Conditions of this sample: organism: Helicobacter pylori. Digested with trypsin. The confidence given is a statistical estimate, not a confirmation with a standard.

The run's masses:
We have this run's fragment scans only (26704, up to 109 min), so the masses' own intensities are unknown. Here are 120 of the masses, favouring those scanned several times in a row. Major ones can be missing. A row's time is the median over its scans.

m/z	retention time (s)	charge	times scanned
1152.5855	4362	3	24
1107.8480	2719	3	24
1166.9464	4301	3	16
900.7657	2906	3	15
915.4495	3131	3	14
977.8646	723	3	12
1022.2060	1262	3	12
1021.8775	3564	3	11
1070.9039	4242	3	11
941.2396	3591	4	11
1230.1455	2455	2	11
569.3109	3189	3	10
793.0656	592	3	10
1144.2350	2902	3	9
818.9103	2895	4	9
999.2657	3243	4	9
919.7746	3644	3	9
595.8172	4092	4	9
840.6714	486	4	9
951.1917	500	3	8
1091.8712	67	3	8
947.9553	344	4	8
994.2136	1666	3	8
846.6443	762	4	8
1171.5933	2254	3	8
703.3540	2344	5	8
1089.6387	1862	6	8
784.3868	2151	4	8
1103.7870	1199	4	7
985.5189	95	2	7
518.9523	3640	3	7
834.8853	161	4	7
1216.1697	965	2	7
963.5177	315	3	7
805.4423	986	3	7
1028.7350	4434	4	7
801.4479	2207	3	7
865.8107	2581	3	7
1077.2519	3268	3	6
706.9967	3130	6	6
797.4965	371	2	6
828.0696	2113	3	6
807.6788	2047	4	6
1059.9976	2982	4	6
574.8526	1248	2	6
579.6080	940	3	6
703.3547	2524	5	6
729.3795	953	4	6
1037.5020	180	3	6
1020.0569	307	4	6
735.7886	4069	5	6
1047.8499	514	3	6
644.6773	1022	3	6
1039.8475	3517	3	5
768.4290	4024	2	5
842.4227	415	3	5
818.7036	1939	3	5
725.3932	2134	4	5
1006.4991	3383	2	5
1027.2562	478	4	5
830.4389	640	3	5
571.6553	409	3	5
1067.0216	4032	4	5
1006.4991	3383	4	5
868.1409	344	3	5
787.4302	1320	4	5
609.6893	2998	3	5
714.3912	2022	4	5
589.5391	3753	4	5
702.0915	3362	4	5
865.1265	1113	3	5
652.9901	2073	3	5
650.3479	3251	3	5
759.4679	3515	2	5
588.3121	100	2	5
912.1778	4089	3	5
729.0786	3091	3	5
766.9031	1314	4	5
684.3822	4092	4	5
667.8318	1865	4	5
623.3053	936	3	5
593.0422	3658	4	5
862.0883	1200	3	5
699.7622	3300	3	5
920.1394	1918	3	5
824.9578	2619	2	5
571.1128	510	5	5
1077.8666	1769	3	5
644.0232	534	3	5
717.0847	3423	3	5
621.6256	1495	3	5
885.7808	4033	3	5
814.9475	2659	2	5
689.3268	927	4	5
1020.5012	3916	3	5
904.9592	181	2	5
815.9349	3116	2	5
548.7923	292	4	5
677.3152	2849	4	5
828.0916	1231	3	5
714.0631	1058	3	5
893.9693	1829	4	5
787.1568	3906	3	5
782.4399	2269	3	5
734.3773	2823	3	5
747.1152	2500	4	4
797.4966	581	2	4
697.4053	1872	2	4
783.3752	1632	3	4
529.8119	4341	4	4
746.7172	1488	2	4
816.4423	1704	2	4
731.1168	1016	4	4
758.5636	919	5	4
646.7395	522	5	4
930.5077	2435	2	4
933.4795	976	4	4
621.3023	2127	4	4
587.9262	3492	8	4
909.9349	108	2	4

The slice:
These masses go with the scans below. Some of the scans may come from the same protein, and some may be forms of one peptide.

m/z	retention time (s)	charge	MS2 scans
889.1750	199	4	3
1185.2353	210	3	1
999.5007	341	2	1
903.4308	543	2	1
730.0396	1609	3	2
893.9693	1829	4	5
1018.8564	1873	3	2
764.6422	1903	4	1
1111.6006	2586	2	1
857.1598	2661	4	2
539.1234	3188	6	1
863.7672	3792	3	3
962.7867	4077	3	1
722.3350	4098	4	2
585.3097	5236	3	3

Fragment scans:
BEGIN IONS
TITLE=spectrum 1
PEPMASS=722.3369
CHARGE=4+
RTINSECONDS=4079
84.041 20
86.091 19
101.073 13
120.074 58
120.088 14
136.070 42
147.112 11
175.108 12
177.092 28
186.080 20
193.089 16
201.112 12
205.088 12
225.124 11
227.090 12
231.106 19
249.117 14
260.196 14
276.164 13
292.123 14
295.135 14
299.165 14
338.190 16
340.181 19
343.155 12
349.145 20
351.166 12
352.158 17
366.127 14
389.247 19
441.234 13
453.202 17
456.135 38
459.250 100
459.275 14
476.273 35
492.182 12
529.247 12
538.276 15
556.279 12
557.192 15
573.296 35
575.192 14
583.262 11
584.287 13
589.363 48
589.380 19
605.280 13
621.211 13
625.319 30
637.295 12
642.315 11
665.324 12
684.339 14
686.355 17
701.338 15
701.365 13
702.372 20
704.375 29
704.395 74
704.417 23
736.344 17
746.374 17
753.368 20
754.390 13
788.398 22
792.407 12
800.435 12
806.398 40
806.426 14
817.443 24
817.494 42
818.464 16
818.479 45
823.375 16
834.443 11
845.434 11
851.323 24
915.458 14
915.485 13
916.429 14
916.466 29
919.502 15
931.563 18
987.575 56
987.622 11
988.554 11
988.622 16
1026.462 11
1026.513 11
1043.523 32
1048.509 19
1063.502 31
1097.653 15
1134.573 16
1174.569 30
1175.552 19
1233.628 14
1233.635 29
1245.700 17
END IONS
Candidate peptides:
1. GFFTPELNESALNGFQAFYQSYDLK	90%
From: D-lactate dehydrogenase (cytochrome) (EGV97_01930, A0A4Y4XJH9)
Peaks accounted for:
101.07 imm(Q)
147.11 y1
205.09 b2
260.20 y2
352.16 b3
453.20 b4
538.28 y4
625.32 y5
736.34 y6-NH3
753.37 y6
792.41 b7
916.43 y7
1063.50 y8
1134.57 y9
1175.55 b11-H2O
Another precursor seems to contribute: KNEVTSFIEQGLLDLSITR [z=3] - y2 276.16, y3 389.25, y4 476.27, y5 589.36, y6 704.40, b7 806.40, y9 987.58, b9 1048.51

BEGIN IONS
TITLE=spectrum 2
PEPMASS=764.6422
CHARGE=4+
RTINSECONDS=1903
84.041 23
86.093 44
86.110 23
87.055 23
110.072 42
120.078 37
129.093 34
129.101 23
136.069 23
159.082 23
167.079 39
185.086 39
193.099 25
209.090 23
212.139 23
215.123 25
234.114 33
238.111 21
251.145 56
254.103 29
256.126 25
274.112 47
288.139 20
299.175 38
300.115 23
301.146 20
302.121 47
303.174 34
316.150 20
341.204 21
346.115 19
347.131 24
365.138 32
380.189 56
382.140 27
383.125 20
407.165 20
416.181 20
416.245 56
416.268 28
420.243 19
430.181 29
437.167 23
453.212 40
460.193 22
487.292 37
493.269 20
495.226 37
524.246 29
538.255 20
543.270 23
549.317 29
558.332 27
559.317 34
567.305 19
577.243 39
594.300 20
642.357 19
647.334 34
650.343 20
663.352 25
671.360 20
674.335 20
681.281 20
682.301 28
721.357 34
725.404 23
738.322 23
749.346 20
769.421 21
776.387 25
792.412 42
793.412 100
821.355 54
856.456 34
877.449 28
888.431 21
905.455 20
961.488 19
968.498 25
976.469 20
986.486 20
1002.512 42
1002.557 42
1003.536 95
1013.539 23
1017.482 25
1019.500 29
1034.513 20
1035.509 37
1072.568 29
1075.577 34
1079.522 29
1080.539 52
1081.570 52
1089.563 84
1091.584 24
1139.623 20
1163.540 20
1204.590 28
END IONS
Candidate peptides:
1. DWQLHITQGFSPSAALNVSPLENLNFR via the M+1 peak	80%
2. DWQLHITQGFSPSAALN(deam)VSPLENLNFR	5%
Either deamidation, or the instrument picked a heavier isotope.
From: TonB-dependent receptor (BIZ48_06480, A0A1Q9JC68)
Peaks accounted for (top candidate):
86.09 imm(L/I)
87.06 imm(N)
110.07 imm(H)
274.11 a2
299.18 int(ALN)
302.12 b2
430.18 b3
493.27 y8-NH3 2+
543.27 b4
549.32 y4
663.35 y5
749.35 b13 2+
776.39 b6-NH3
792.41 y6
793.41 b6
877.45 b7-NH3
888.43 y7-NH3
905.46 y7
1002.56 y8
1072.57 y9-NH3
1075.58 b20 2+
1079.52 b9
1080.54 b9 13C
1089.56 y9

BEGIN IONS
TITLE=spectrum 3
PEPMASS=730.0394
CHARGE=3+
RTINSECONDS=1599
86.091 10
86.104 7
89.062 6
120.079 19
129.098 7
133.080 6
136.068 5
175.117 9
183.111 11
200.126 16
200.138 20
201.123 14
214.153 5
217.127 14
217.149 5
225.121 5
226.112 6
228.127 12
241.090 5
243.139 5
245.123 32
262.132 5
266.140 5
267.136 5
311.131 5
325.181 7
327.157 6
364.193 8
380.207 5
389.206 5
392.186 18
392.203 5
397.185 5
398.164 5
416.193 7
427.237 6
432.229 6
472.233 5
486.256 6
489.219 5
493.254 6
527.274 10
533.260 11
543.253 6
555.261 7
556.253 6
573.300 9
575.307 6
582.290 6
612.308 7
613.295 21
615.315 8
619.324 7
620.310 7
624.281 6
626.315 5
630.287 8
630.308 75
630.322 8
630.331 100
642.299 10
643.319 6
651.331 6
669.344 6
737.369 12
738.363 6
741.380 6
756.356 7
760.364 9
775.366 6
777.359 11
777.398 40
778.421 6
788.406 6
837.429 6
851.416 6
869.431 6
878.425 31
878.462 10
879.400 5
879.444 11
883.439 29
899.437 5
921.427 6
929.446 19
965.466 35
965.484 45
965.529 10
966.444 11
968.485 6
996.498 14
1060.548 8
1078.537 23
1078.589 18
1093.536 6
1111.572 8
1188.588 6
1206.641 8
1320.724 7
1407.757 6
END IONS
Candidate peptides:
1. NLPFFYSLQLSTFPTQER	99%
From: ABC transporter permease (HG562_03190, A0AAE7P6K7)
Peaks accounted for:
120.08 imm(F)
175.12 y1
200.14 a2
228.13 b2
267.14 y4 2+
325.18 b3
380.21 y6-H2O 2+
389.21 y6 2+
398.16 int(FYS)
432.23 y3
533.26 y4
555.26 int(PFFY)
612.31 y5-H2O
613.30 y5-NH3
619.32 b5
630.32 y5
642.30 int(PFFYS)
651.33 y11-H2O 2+
760.36 y6-NH3
777.40 y6
851.42 b7-H2O
869.43 b7
878.43 y7
965.47 y8
965.48 b8-NH3
1060.55 y9-H2O
1078.54 y9
1093.54 b9-NH3
1188.59 y10-H2O
1206.64 y10

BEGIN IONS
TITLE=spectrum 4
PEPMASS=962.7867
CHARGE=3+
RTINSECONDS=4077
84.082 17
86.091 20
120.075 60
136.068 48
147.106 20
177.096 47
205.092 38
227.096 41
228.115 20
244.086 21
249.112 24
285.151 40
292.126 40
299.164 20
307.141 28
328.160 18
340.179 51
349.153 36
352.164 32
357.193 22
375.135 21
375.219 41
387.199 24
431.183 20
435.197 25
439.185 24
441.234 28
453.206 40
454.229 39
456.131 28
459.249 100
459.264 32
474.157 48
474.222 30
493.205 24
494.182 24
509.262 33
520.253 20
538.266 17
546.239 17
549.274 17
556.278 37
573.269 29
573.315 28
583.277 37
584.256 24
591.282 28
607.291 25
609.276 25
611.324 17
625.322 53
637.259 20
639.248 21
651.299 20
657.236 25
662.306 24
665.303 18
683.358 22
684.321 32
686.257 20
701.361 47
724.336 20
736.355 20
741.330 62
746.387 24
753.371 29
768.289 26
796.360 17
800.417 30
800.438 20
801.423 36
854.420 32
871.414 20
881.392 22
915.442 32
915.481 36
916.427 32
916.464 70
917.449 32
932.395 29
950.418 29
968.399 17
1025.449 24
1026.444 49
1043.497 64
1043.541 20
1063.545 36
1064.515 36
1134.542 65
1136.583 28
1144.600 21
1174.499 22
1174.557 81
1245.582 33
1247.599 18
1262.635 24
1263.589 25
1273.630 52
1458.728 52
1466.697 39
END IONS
Same neutral mass as scan 1, at another charge and at about the same time. The peaks in common include scan 1's b2, b3, b4, y1, y4, y5, y6 and y7.
Candidate peptides:
1. GFFTPELNESALNGFQAFYQSYDLK	99%
From: D-lactate dehydrogenase (cytochrome) (EGV97_01930, A0A4Y4XJH9)
Peaks accounted for:
84.08 imm(K-NH3)
147.11 y1
177.10 a2
205.09 b2
352.16 b3
375.22 y3
435.20 b4-H2O
453.21 b4
520.25 y4-H2O
538.27 y4
607.29 y5-H2O
625.32 y5
736.36 y6-NH3
753.37 y6
916.43 y7
917.45 y16-H2O 2+
1063.55 y8
1134.54 y9
1245.58 y10-NH3
1262.64 y10
1466.70 y12

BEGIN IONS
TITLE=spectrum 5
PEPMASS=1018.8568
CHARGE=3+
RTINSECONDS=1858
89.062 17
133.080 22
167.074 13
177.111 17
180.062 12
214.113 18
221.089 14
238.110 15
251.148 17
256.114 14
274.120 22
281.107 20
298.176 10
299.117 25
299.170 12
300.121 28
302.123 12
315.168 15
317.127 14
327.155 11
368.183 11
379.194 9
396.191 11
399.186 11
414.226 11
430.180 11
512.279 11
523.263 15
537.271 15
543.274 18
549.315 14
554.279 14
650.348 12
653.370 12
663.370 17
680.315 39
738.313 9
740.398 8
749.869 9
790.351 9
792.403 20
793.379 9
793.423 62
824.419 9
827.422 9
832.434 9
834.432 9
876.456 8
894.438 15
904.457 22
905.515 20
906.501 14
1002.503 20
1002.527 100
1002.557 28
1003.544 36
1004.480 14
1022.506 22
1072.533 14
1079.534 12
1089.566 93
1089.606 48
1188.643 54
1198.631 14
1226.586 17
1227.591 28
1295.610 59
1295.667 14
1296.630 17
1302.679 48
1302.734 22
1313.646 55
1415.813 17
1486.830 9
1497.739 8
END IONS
Candidate peptides:
1. DWQLHITQGFSPSAALNVSPLENLNFR	99%
From: TonB-dependent receptor (BIZ48_06480, A0A1Q9JC68)
Peaks accounted for:
251.15 int(LH)
274.12 a2
298.18 int(SPL)
299.17 int(ALN)
302.12 b2
430.18 b3
543.27 b4
549.32 y4
663.37 y5
680.32 b5
792.40 y6
793.38 b6
876.46 b7-H2O
894.44 b7
905.52 y7
906.50 y17-NH3 2+
1002.53 y8
1003.54 y8 13C
1004.48 b8-H2O
1022.51 b8
1072.53 y9-NH3
1079.53 b9
1089.57 y9
1188.64 y10
1226.59 b10
1295.61 b11-H2O
1296.63 b11-NH3
1302.68 y11
1313.65 b11
1415.81 y12
1486.83 y13
1497.74 b13

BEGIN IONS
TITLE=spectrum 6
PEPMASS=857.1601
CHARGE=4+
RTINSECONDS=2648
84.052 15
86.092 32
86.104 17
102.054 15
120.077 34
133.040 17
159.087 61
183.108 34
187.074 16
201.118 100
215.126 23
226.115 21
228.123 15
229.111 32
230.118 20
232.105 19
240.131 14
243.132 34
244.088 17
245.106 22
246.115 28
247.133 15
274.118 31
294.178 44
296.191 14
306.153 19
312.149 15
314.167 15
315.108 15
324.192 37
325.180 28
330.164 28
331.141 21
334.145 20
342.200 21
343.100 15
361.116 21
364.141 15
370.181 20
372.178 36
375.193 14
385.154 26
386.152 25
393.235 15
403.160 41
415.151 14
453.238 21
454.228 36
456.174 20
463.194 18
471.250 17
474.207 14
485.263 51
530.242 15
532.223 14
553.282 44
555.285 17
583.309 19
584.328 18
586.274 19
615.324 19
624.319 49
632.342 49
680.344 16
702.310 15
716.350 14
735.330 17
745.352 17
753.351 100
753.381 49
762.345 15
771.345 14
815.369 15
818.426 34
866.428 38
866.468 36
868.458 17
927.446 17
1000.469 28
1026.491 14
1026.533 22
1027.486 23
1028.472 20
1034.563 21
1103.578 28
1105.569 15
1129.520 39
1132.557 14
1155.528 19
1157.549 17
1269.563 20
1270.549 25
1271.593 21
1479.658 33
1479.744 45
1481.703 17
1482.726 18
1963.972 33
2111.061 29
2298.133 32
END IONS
Candidate peptides:
1. EVLESWANAEWFLNKEPLNEC(cam)IEAC(cam)VFK	99%
From: Aconitate hydratase B (acnB, P56418)
Peaks accounted for:
102.05 a1
133.04 imm(C(cam))
201.12 a2
229.11 b2
294.18 y2
312.15 int(LES-H2O)
314.17 int(IEA)
324.19 b3-H2O
330.16 int(LES)
331.14 int(AC(cam)V)
342.20 b3
361.12 int(EAC(cam))
385.15 int(ESW-H2O)
393.24 y3
403.16 int(ESW)
453.24 b4-H2O
454.23 int(EPLN)
463.19 int(EWF)
471.25 b4
474.21 int(C(cam)IEA)
553.28 y4
624.32 y5
735.33 y6-H2O
753.35 y6
815.37 b7
866.43 y7
1000.47 b9
1026.49 y8
1129.52 b10
1155.53 y9
1269.56 y10
1270.55 y10 13C
1271.59 b21-H2O 2+
1479.66 y12
1963.97 y16
2111.06 y17

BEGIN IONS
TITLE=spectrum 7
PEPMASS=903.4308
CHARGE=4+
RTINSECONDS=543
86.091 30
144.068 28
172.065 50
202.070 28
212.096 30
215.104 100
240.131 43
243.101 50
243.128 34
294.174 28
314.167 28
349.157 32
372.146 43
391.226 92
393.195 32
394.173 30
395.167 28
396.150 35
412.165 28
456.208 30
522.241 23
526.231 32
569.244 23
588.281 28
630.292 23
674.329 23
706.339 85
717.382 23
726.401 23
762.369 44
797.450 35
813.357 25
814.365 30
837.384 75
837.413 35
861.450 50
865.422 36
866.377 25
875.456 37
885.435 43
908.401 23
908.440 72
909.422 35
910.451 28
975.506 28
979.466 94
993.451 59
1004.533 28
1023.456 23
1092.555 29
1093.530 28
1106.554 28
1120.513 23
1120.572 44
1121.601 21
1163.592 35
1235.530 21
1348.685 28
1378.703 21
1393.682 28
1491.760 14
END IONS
Candidate peptides:
1. (cam)-NAPAAGQYNYQINQEQASNLSQALAAMSNNPFK	30%
From: Outer membrane beta-barrel protein (HK440_03990, A0AAE7ANM9), if the peptide is right
Peaks accounted for:
172.07 b1
215.10 a2
240.13 int(APA)
243.10 b2
294.17 y2
372.15 int(NQE)
391.23 y3
393.20 b4-H2O
394.17 b4-NH3
522.24 b6-NH3
588.28 int(PAAGQY)
706.34 y6
813.36 b8-NH3
837.38 y7
908.44 y8
979.47 y9
1092.56 y10
1163.59 y11
1235.53 b11
1378.70 y13
1491.76 y14

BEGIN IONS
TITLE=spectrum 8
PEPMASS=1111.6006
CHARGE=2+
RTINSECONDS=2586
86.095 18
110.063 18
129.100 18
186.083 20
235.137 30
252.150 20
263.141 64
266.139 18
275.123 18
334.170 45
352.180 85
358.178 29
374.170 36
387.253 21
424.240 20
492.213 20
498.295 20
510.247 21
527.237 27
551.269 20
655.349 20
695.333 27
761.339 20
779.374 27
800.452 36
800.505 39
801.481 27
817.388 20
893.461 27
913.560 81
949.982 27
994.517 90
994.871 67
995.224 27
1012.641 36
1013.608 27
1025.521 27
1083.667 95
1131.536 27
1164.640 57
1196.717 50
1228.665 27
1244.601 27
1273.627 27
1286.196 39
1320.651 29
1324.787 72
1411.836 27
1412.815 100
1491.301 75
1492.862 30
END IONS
Candidate peptides: not identified

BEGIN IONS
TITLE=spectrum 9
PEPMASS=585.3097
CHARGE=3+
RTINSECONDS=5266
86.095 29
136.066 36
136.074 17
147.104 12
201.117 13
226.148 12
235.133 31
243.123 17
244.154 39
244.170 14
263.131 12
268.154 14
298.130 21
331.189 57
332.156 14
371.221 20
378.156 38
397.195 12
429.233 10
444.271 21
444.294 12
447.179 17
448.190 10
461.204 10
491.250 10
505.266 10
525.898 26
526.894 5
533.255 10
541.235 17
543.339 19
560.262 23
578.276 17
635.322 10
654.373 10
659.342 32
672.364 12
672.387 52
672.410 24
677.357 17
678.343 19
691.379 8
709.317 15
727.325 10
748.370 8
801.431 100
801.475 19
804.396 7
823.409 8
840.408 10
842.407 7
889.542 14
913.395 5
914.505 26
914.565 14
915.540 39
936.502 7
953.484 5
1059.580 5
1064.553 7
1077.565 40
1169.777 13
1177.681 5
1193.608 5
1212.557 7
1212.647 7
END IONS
Candidate peptides:
1. VYDLSVYIEEVLSPK	99%
From: D-lactate dehydrogenase (cytochrome) (EGV97_01930, A0A4Y4XJH9)
Peaks accounted for:
86.10 imm(L/I)
136.07 imm(Y)
201.12 int(LS)
226.15 y2-H2O
235.13 a2
244.17 y2
263.13 b2
331.19 y3
378.16 b3
429.23 int(EVLS)
444.27 y4
491.25 b4
505.27 int(VYIE)
543.34 y5
560.26 b5-H2O
578.28 b5
654.37 y6-H2O
659.34 b6-H2O
672.39 y6
677.36 b6
801.43 y7
840.41 b7
914.51 y8
953.48 b8
1059.58 y9-H2O
1064.55 b9-H2O
1077.57 y9
1193.61 b10-H2O

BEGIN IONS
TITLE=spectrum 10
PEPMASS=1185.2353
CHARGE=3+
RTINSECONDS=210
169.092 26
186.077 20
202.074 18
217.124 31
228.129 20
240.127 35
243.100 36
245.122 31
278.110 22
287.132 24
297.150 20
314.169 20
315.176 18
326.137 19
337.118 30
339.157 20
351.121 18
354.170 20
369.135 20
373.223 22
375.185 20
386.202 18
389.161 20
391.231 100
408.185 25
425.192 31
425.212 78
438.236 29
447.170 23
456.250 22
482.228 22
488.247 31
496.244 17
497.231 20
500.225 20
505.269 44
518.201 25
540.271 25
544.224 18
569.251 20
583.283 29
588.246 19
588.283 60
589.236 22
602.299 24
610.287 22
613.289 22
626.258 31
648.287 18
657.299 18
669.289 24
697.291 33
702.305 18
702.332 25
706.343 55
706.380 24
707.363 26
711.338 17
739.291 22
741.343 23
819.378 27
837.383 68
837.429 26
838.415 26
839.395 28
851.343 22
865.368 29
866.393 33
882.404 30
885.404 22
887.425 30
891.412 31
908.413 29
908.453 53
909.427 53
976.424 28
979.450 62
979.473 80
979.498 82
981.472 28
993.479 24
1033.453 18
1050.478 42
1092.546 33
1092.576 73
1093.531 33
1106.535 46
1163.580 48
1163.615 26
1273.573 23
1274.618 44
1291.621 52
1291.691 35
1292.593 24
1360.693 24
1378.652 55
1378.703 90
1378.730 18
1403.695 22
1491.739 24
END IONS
Candidate peptides:
1. NAPAAGQYNYQINQEQASNLSQALAAMSNNPFK	99%
From: Outer membrane beta-barrel protein (HK440_03990, A0AAE7ANM9)
Peaks accounted for:
287.13 int(QAS)
297.15 int(PAAG)
354.17 b4
373.22 y3-H2O
386.20 int(ASNL)
391.23 y3
408.19 b5-NH3
425.21 b5
447.17 int(MSNN)
482.23 b6
488.25 y4-NH3
505.27 y4
602.30 y5-NH3
610.29 b7
706.34 y6
819.38 y7-H2O
837.38 y7
838.42 y16-NH3 2+
882.40 y17 2+
887.43 b9
891.41 y8-NH3
908.41 y8
979.47 y9
1033.45 b10-NH3
1050.48 b10
1092.55 y10
1093.53 y10 13C
1163.58 y11
1273.57 b12-H2O
1274.62 b12-NH3
1291.62 b12
1360.69 y13-H2O
1378.70 y13
1491.74 y14

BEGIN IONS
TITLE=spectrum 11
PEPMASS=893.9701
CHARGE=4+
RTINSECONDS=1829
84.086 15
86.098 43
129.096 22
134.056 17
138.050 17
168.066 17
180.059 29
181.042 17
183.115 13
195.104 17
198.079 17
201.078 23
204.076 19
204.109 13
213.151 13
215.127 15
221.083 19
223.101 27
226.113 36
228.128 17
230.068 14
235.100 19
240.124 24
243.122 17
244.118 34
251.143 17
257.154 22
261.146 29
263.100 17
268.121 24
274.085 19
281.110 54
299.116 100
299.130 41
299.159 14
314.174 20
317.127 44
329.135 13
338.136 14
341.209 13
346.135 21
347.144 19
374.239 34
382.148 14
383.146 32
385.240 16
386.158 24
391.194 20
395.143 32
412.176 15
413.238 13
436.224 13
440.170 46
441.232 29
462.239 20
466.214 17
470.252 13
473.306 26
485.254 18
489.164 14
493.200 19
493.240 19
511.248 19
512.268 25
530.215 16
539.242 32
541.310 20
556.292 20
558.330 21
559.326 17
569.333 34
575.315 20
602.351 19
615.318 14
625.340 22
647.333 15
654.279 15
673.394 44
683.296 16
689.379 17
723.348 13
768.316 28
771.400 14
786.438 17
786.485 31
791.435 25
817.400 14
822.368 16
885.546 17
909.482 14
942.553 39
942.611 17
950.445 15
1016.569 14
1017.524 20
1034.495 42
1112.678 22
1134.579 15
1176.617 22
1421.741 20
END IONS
Candidate peptides: unknown

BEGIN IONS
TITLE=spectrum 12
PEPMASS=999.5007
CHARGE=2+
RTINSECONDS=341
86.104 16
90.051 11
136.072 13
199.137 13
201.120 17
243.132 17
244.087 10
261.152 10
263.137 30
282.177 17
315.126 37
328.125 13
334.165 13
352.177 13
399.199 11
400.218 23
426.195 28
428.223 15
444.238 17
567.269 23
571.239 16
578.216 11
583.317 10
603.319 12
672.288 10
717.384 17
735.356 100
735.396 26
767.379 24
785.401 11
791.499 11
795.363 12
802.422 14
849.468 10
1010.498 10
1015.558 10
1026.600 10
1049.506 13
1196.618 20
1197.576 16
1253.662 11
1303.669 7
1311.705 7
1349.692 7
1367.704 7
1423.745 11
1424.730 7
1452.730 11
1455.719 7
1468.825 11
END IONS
Candidate peptides:
1. AQDIFNLFNSIPAEQYK	90%
From: Outer membrane beta-barrel protein (HK440_03990, A0AAE7ANM9)
Peaks accounted for:
282.18 int(IPA)
315.13 b3
400.22 a4
426.20 int(PAEQ)
428.22 b4
567.27 y4
672.29 b6-NH3
717.38 y6-H2O
735.36 y6
785.40 b7-NH3
802.42 b7
1049.51 y9
1196.62 y10
1423.75 y12
1424.73 y12 13C

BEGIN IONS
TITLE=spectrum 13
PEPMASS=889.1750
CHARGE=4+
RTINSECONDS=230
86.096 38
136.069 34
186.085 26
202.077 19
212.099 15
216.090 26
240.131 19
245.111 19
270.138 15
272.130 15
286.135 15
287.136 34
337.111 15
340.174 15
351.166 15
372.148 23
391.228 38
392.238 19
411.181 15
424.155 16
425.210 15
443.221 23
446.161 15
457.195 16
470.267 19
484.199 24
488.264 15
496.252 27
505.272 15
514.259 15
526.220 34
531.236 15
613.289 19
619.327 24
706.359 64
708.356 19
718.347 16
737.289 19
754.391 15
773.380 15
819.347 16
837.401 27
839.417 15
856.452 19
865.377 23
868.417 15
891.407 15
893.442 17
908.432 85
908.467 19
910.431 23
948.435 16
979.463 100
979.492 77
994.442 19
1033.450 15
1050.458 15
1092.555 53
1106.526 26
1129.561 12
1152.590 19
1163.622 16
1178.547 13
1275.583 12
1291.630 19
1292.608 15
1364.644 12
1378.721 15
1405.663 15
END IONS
Same neutral mass as scan 10, in a different charge state and at about the same time. The peaks in common include that scan's y3, y4, y6, y7, y8, y9, y10 and y13.
Candidate peptides:
1. NAPAAGQYNYQINQEQASNLSQALAAMSNNPFK	99%
From: Outer membrane beta-barrel protein (HK440_03990, A0AAE7ANM9)
Peaks accounted for:
86.10 imm(L/I)
186.09 b2
287.14 int(QAS)
391.23 y3
392.24 y3 13C
425.21 b5
488.26 y4-NH3
505.27 y4
619.33 y5
706.36 y6
773.38 b8
837.40 y7
891.41 y8-NH3
908.43 y8
979.46 y9
1033.45 b10-NH3
1050.46 b10
1092.56 y10
1163.62 y11
1178.55 b11
1291.63 b12
1378.72 y13
1405.66 b13

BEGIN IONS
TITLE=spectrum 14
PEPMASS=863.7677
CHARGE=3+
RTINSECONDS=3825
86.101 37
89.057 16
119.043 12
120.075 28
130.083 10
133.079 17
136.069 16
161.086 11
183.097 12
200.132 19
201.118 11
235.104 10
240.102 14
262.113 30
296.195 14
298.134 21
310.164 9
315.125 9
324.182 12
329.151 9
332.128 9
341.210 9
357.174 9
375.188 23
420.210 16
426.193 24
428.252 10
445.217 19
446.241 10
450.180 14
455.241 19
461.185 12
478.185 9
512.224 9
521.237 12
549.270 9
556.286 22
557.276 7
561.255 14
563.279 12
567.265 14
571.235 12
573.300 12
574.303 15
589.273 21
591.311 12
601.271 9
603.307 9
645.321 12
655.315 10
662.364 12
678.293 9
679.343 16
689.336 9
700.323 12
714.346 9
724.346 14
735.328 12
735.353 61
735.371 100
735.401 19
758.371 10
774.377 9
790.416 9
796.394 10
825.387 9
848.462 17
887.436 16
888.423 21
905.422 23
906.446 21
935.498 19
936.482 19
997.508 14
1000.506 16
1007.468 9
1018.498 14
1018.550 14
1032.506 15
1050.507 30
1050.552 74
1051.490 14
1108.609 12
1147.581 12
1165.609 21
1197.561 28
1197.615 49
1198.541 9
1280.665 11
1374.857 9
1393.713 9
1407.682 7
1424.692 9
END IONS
Candidate peptides:
1. QVISYAQDIFNLFN(deam)SIPAEQYK	95%
From: Outer membrane beta-barrel protein (HK440_03990, A0AAE7ANM9)
Peaks accounted for:
130.08 y1-NH3
200.13 a2
298.13 int(PAE)
310.16 y2
315.13 int(AQD)
324.18 b3-NH3
341.21 b3
357.17 int(QDI)
426.19 int(PAEQ)
428.25 b4
478.19 int(YAQD)
549.27 y4-H2O
567.27 y4
573.30 b5-H2O
574.30 b5-NH3
591.31 b5
645.32 b6-NH3
662.36 b6
735.37 y6
790.42 b7
848.46 y7
887.44 b8-H2O
888.42 b8-NH3
905.42 b8
935.50 y8
1000.51 b9-H2O
1018.50 b9
1032.51 y9-H2O
1050.51 y9
1147.58 b10-H2O
1165.61 b10
1197.56 y10
1407.68 y12-NH3
1424.69 y12

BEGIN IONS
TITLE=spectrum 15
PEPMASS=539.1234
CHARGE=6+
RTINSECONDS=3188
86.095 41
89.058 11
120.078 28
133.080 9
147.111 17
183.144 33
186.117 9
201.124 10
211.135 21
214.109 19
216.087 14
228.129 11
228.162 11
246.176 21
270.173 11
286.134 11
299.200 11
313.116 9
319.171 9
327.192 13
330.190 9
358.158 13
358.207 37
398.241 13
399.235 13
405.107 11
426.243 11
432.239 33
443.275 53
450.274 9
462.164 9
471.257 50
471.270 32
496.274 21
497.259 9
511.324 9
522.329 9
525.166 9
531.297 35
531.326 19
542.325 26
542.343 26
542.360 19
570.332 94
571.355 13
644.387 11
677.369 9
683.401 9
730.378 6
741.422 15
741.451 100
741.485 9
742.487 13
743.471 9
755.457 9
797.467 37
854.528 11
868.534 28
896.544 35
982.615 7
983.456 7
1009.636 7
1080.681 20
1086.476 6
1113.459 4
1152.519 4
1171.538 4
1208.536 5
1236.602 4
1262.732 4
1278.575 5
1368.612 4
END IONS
Candidate peptides:
1. RSGGIVIGGVIAPIFFATC(cam)EDSGALPIVADVK	90%
From: Aconitate hydratase B (acnB, P56418)
Peaks accounted for:
86.10 imm(L/I)
120.08 imm(F)
147.11 y1
246.18 y2
358.21 int(PIF)
399.24 b9 2+
405.11 int(C(cam)ED)
432.24 y4
443.28 a5
462.16 int(ATC(cam)E)
471.27 b5
496.27 int(PIVAD)
531.33 y5
542.34 a6
570.33 b6
644.39 y6
677.37 int(PIFFAT)
683.40 b7
741.45 y7
797.47 b9
854.53 y8
868.53 a10
896.54 b10
982.62 y10
1009.64 b11
1080.68 b12
1236.60 b25-NH3 2+

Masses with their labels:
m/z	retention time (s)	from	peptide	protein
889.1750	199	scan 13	NAPAAGQYNYQINQEQASNLSQALAAMSNNPFK	Outer membrane beta-barrel protein (A0AAE7ANM9)
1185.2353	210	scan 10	NAPAAGQYNYQINQEQASNLSQALAAMSNNPFK	Outer membrane beta-barrel protein (A0AAE7ANM9)
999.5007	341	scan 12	AQDIFNLFNSIPAEQYK	Outer membrane beta-barrel protein (A0AAE7ANM9)
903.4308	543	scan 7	(cam)-NAPAAGQYNYQINQEQASNLSQALAAMSNNPFK (only a guess)	Outer membrane beta-barrel protein (A0AAE7ANM9), if the peptide is right
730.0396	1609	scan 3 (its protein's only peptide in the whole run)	NLPFFYSLQLSTFPTQER	ABC transporter permease (A0AAE7P6K7) (rests on one peptide)
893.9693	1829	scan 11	unknown	-
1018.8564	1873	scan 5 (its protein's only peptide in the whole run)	DWQLHITQGFSPSAALNVSPLENLNFR	TonB-dependent receptor (A0A1Q9JC68) (rests on one peptide)
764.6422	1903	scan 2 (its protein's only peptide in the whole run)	DWQLHITQGFSPSAALNVSPLENLNFR via the M+1 peak (uncertain)	TonB-dependent receptor (A0A1Q9JC68) (rests on one peptide)
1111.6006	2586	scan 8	unknown	-
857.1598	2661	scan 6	EVLESWANAEWFLNKEPLNEC(cam)IEAC(cam)VFK	acnB
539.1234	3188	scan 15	RSGGIVIGGVIAPIFFATC(cam)EDSGALPIVADVK	acnB
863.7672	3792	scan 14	QVISYAQDIFNLFN(deam)SIPAEQYK	Outer membrane beta-barrel protein (A0AAE7ANM9)
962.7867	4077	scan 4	GFFTPELNESALNGFQAFYQSYDLK	D-lactate dehydrogenase (cytochrome) (A0A4Y4XJH9)
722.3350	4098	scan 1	GFFTPELNESALNGFQAFYQSYDLK	D-lactate dehydrogenase (cytochrome) (A0A4Y4XJH9)
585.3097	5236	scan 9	VYDLSVYIEEVLSPK	D-lactate dehydrogenase (cytochrome) (A0A4Y4XJH9)

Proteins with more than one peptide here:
- Scans 1, 4 and 9: 2 peptides of D-lactate dehydrogenase (cytochrome) (EGV97_01930, A0A4Y4XJH9). These scans cover residues 822-836 and 891-915 of its 948 residues.
- Scans 6 and 15: 2 peptides of Aconitate hydratase B (acnB, P56418). These scans cover residues 148-175 and 261-292 of its 852 residues.
- Scans 10, 12, 13 and 14: 3 peptides of Outer membrane beta-barrel protein (HK440_03990, A0AAE7ANM9). These scans cover residues 283-304 and 403-435 of its 623 residues. Scan 7 may belong here too.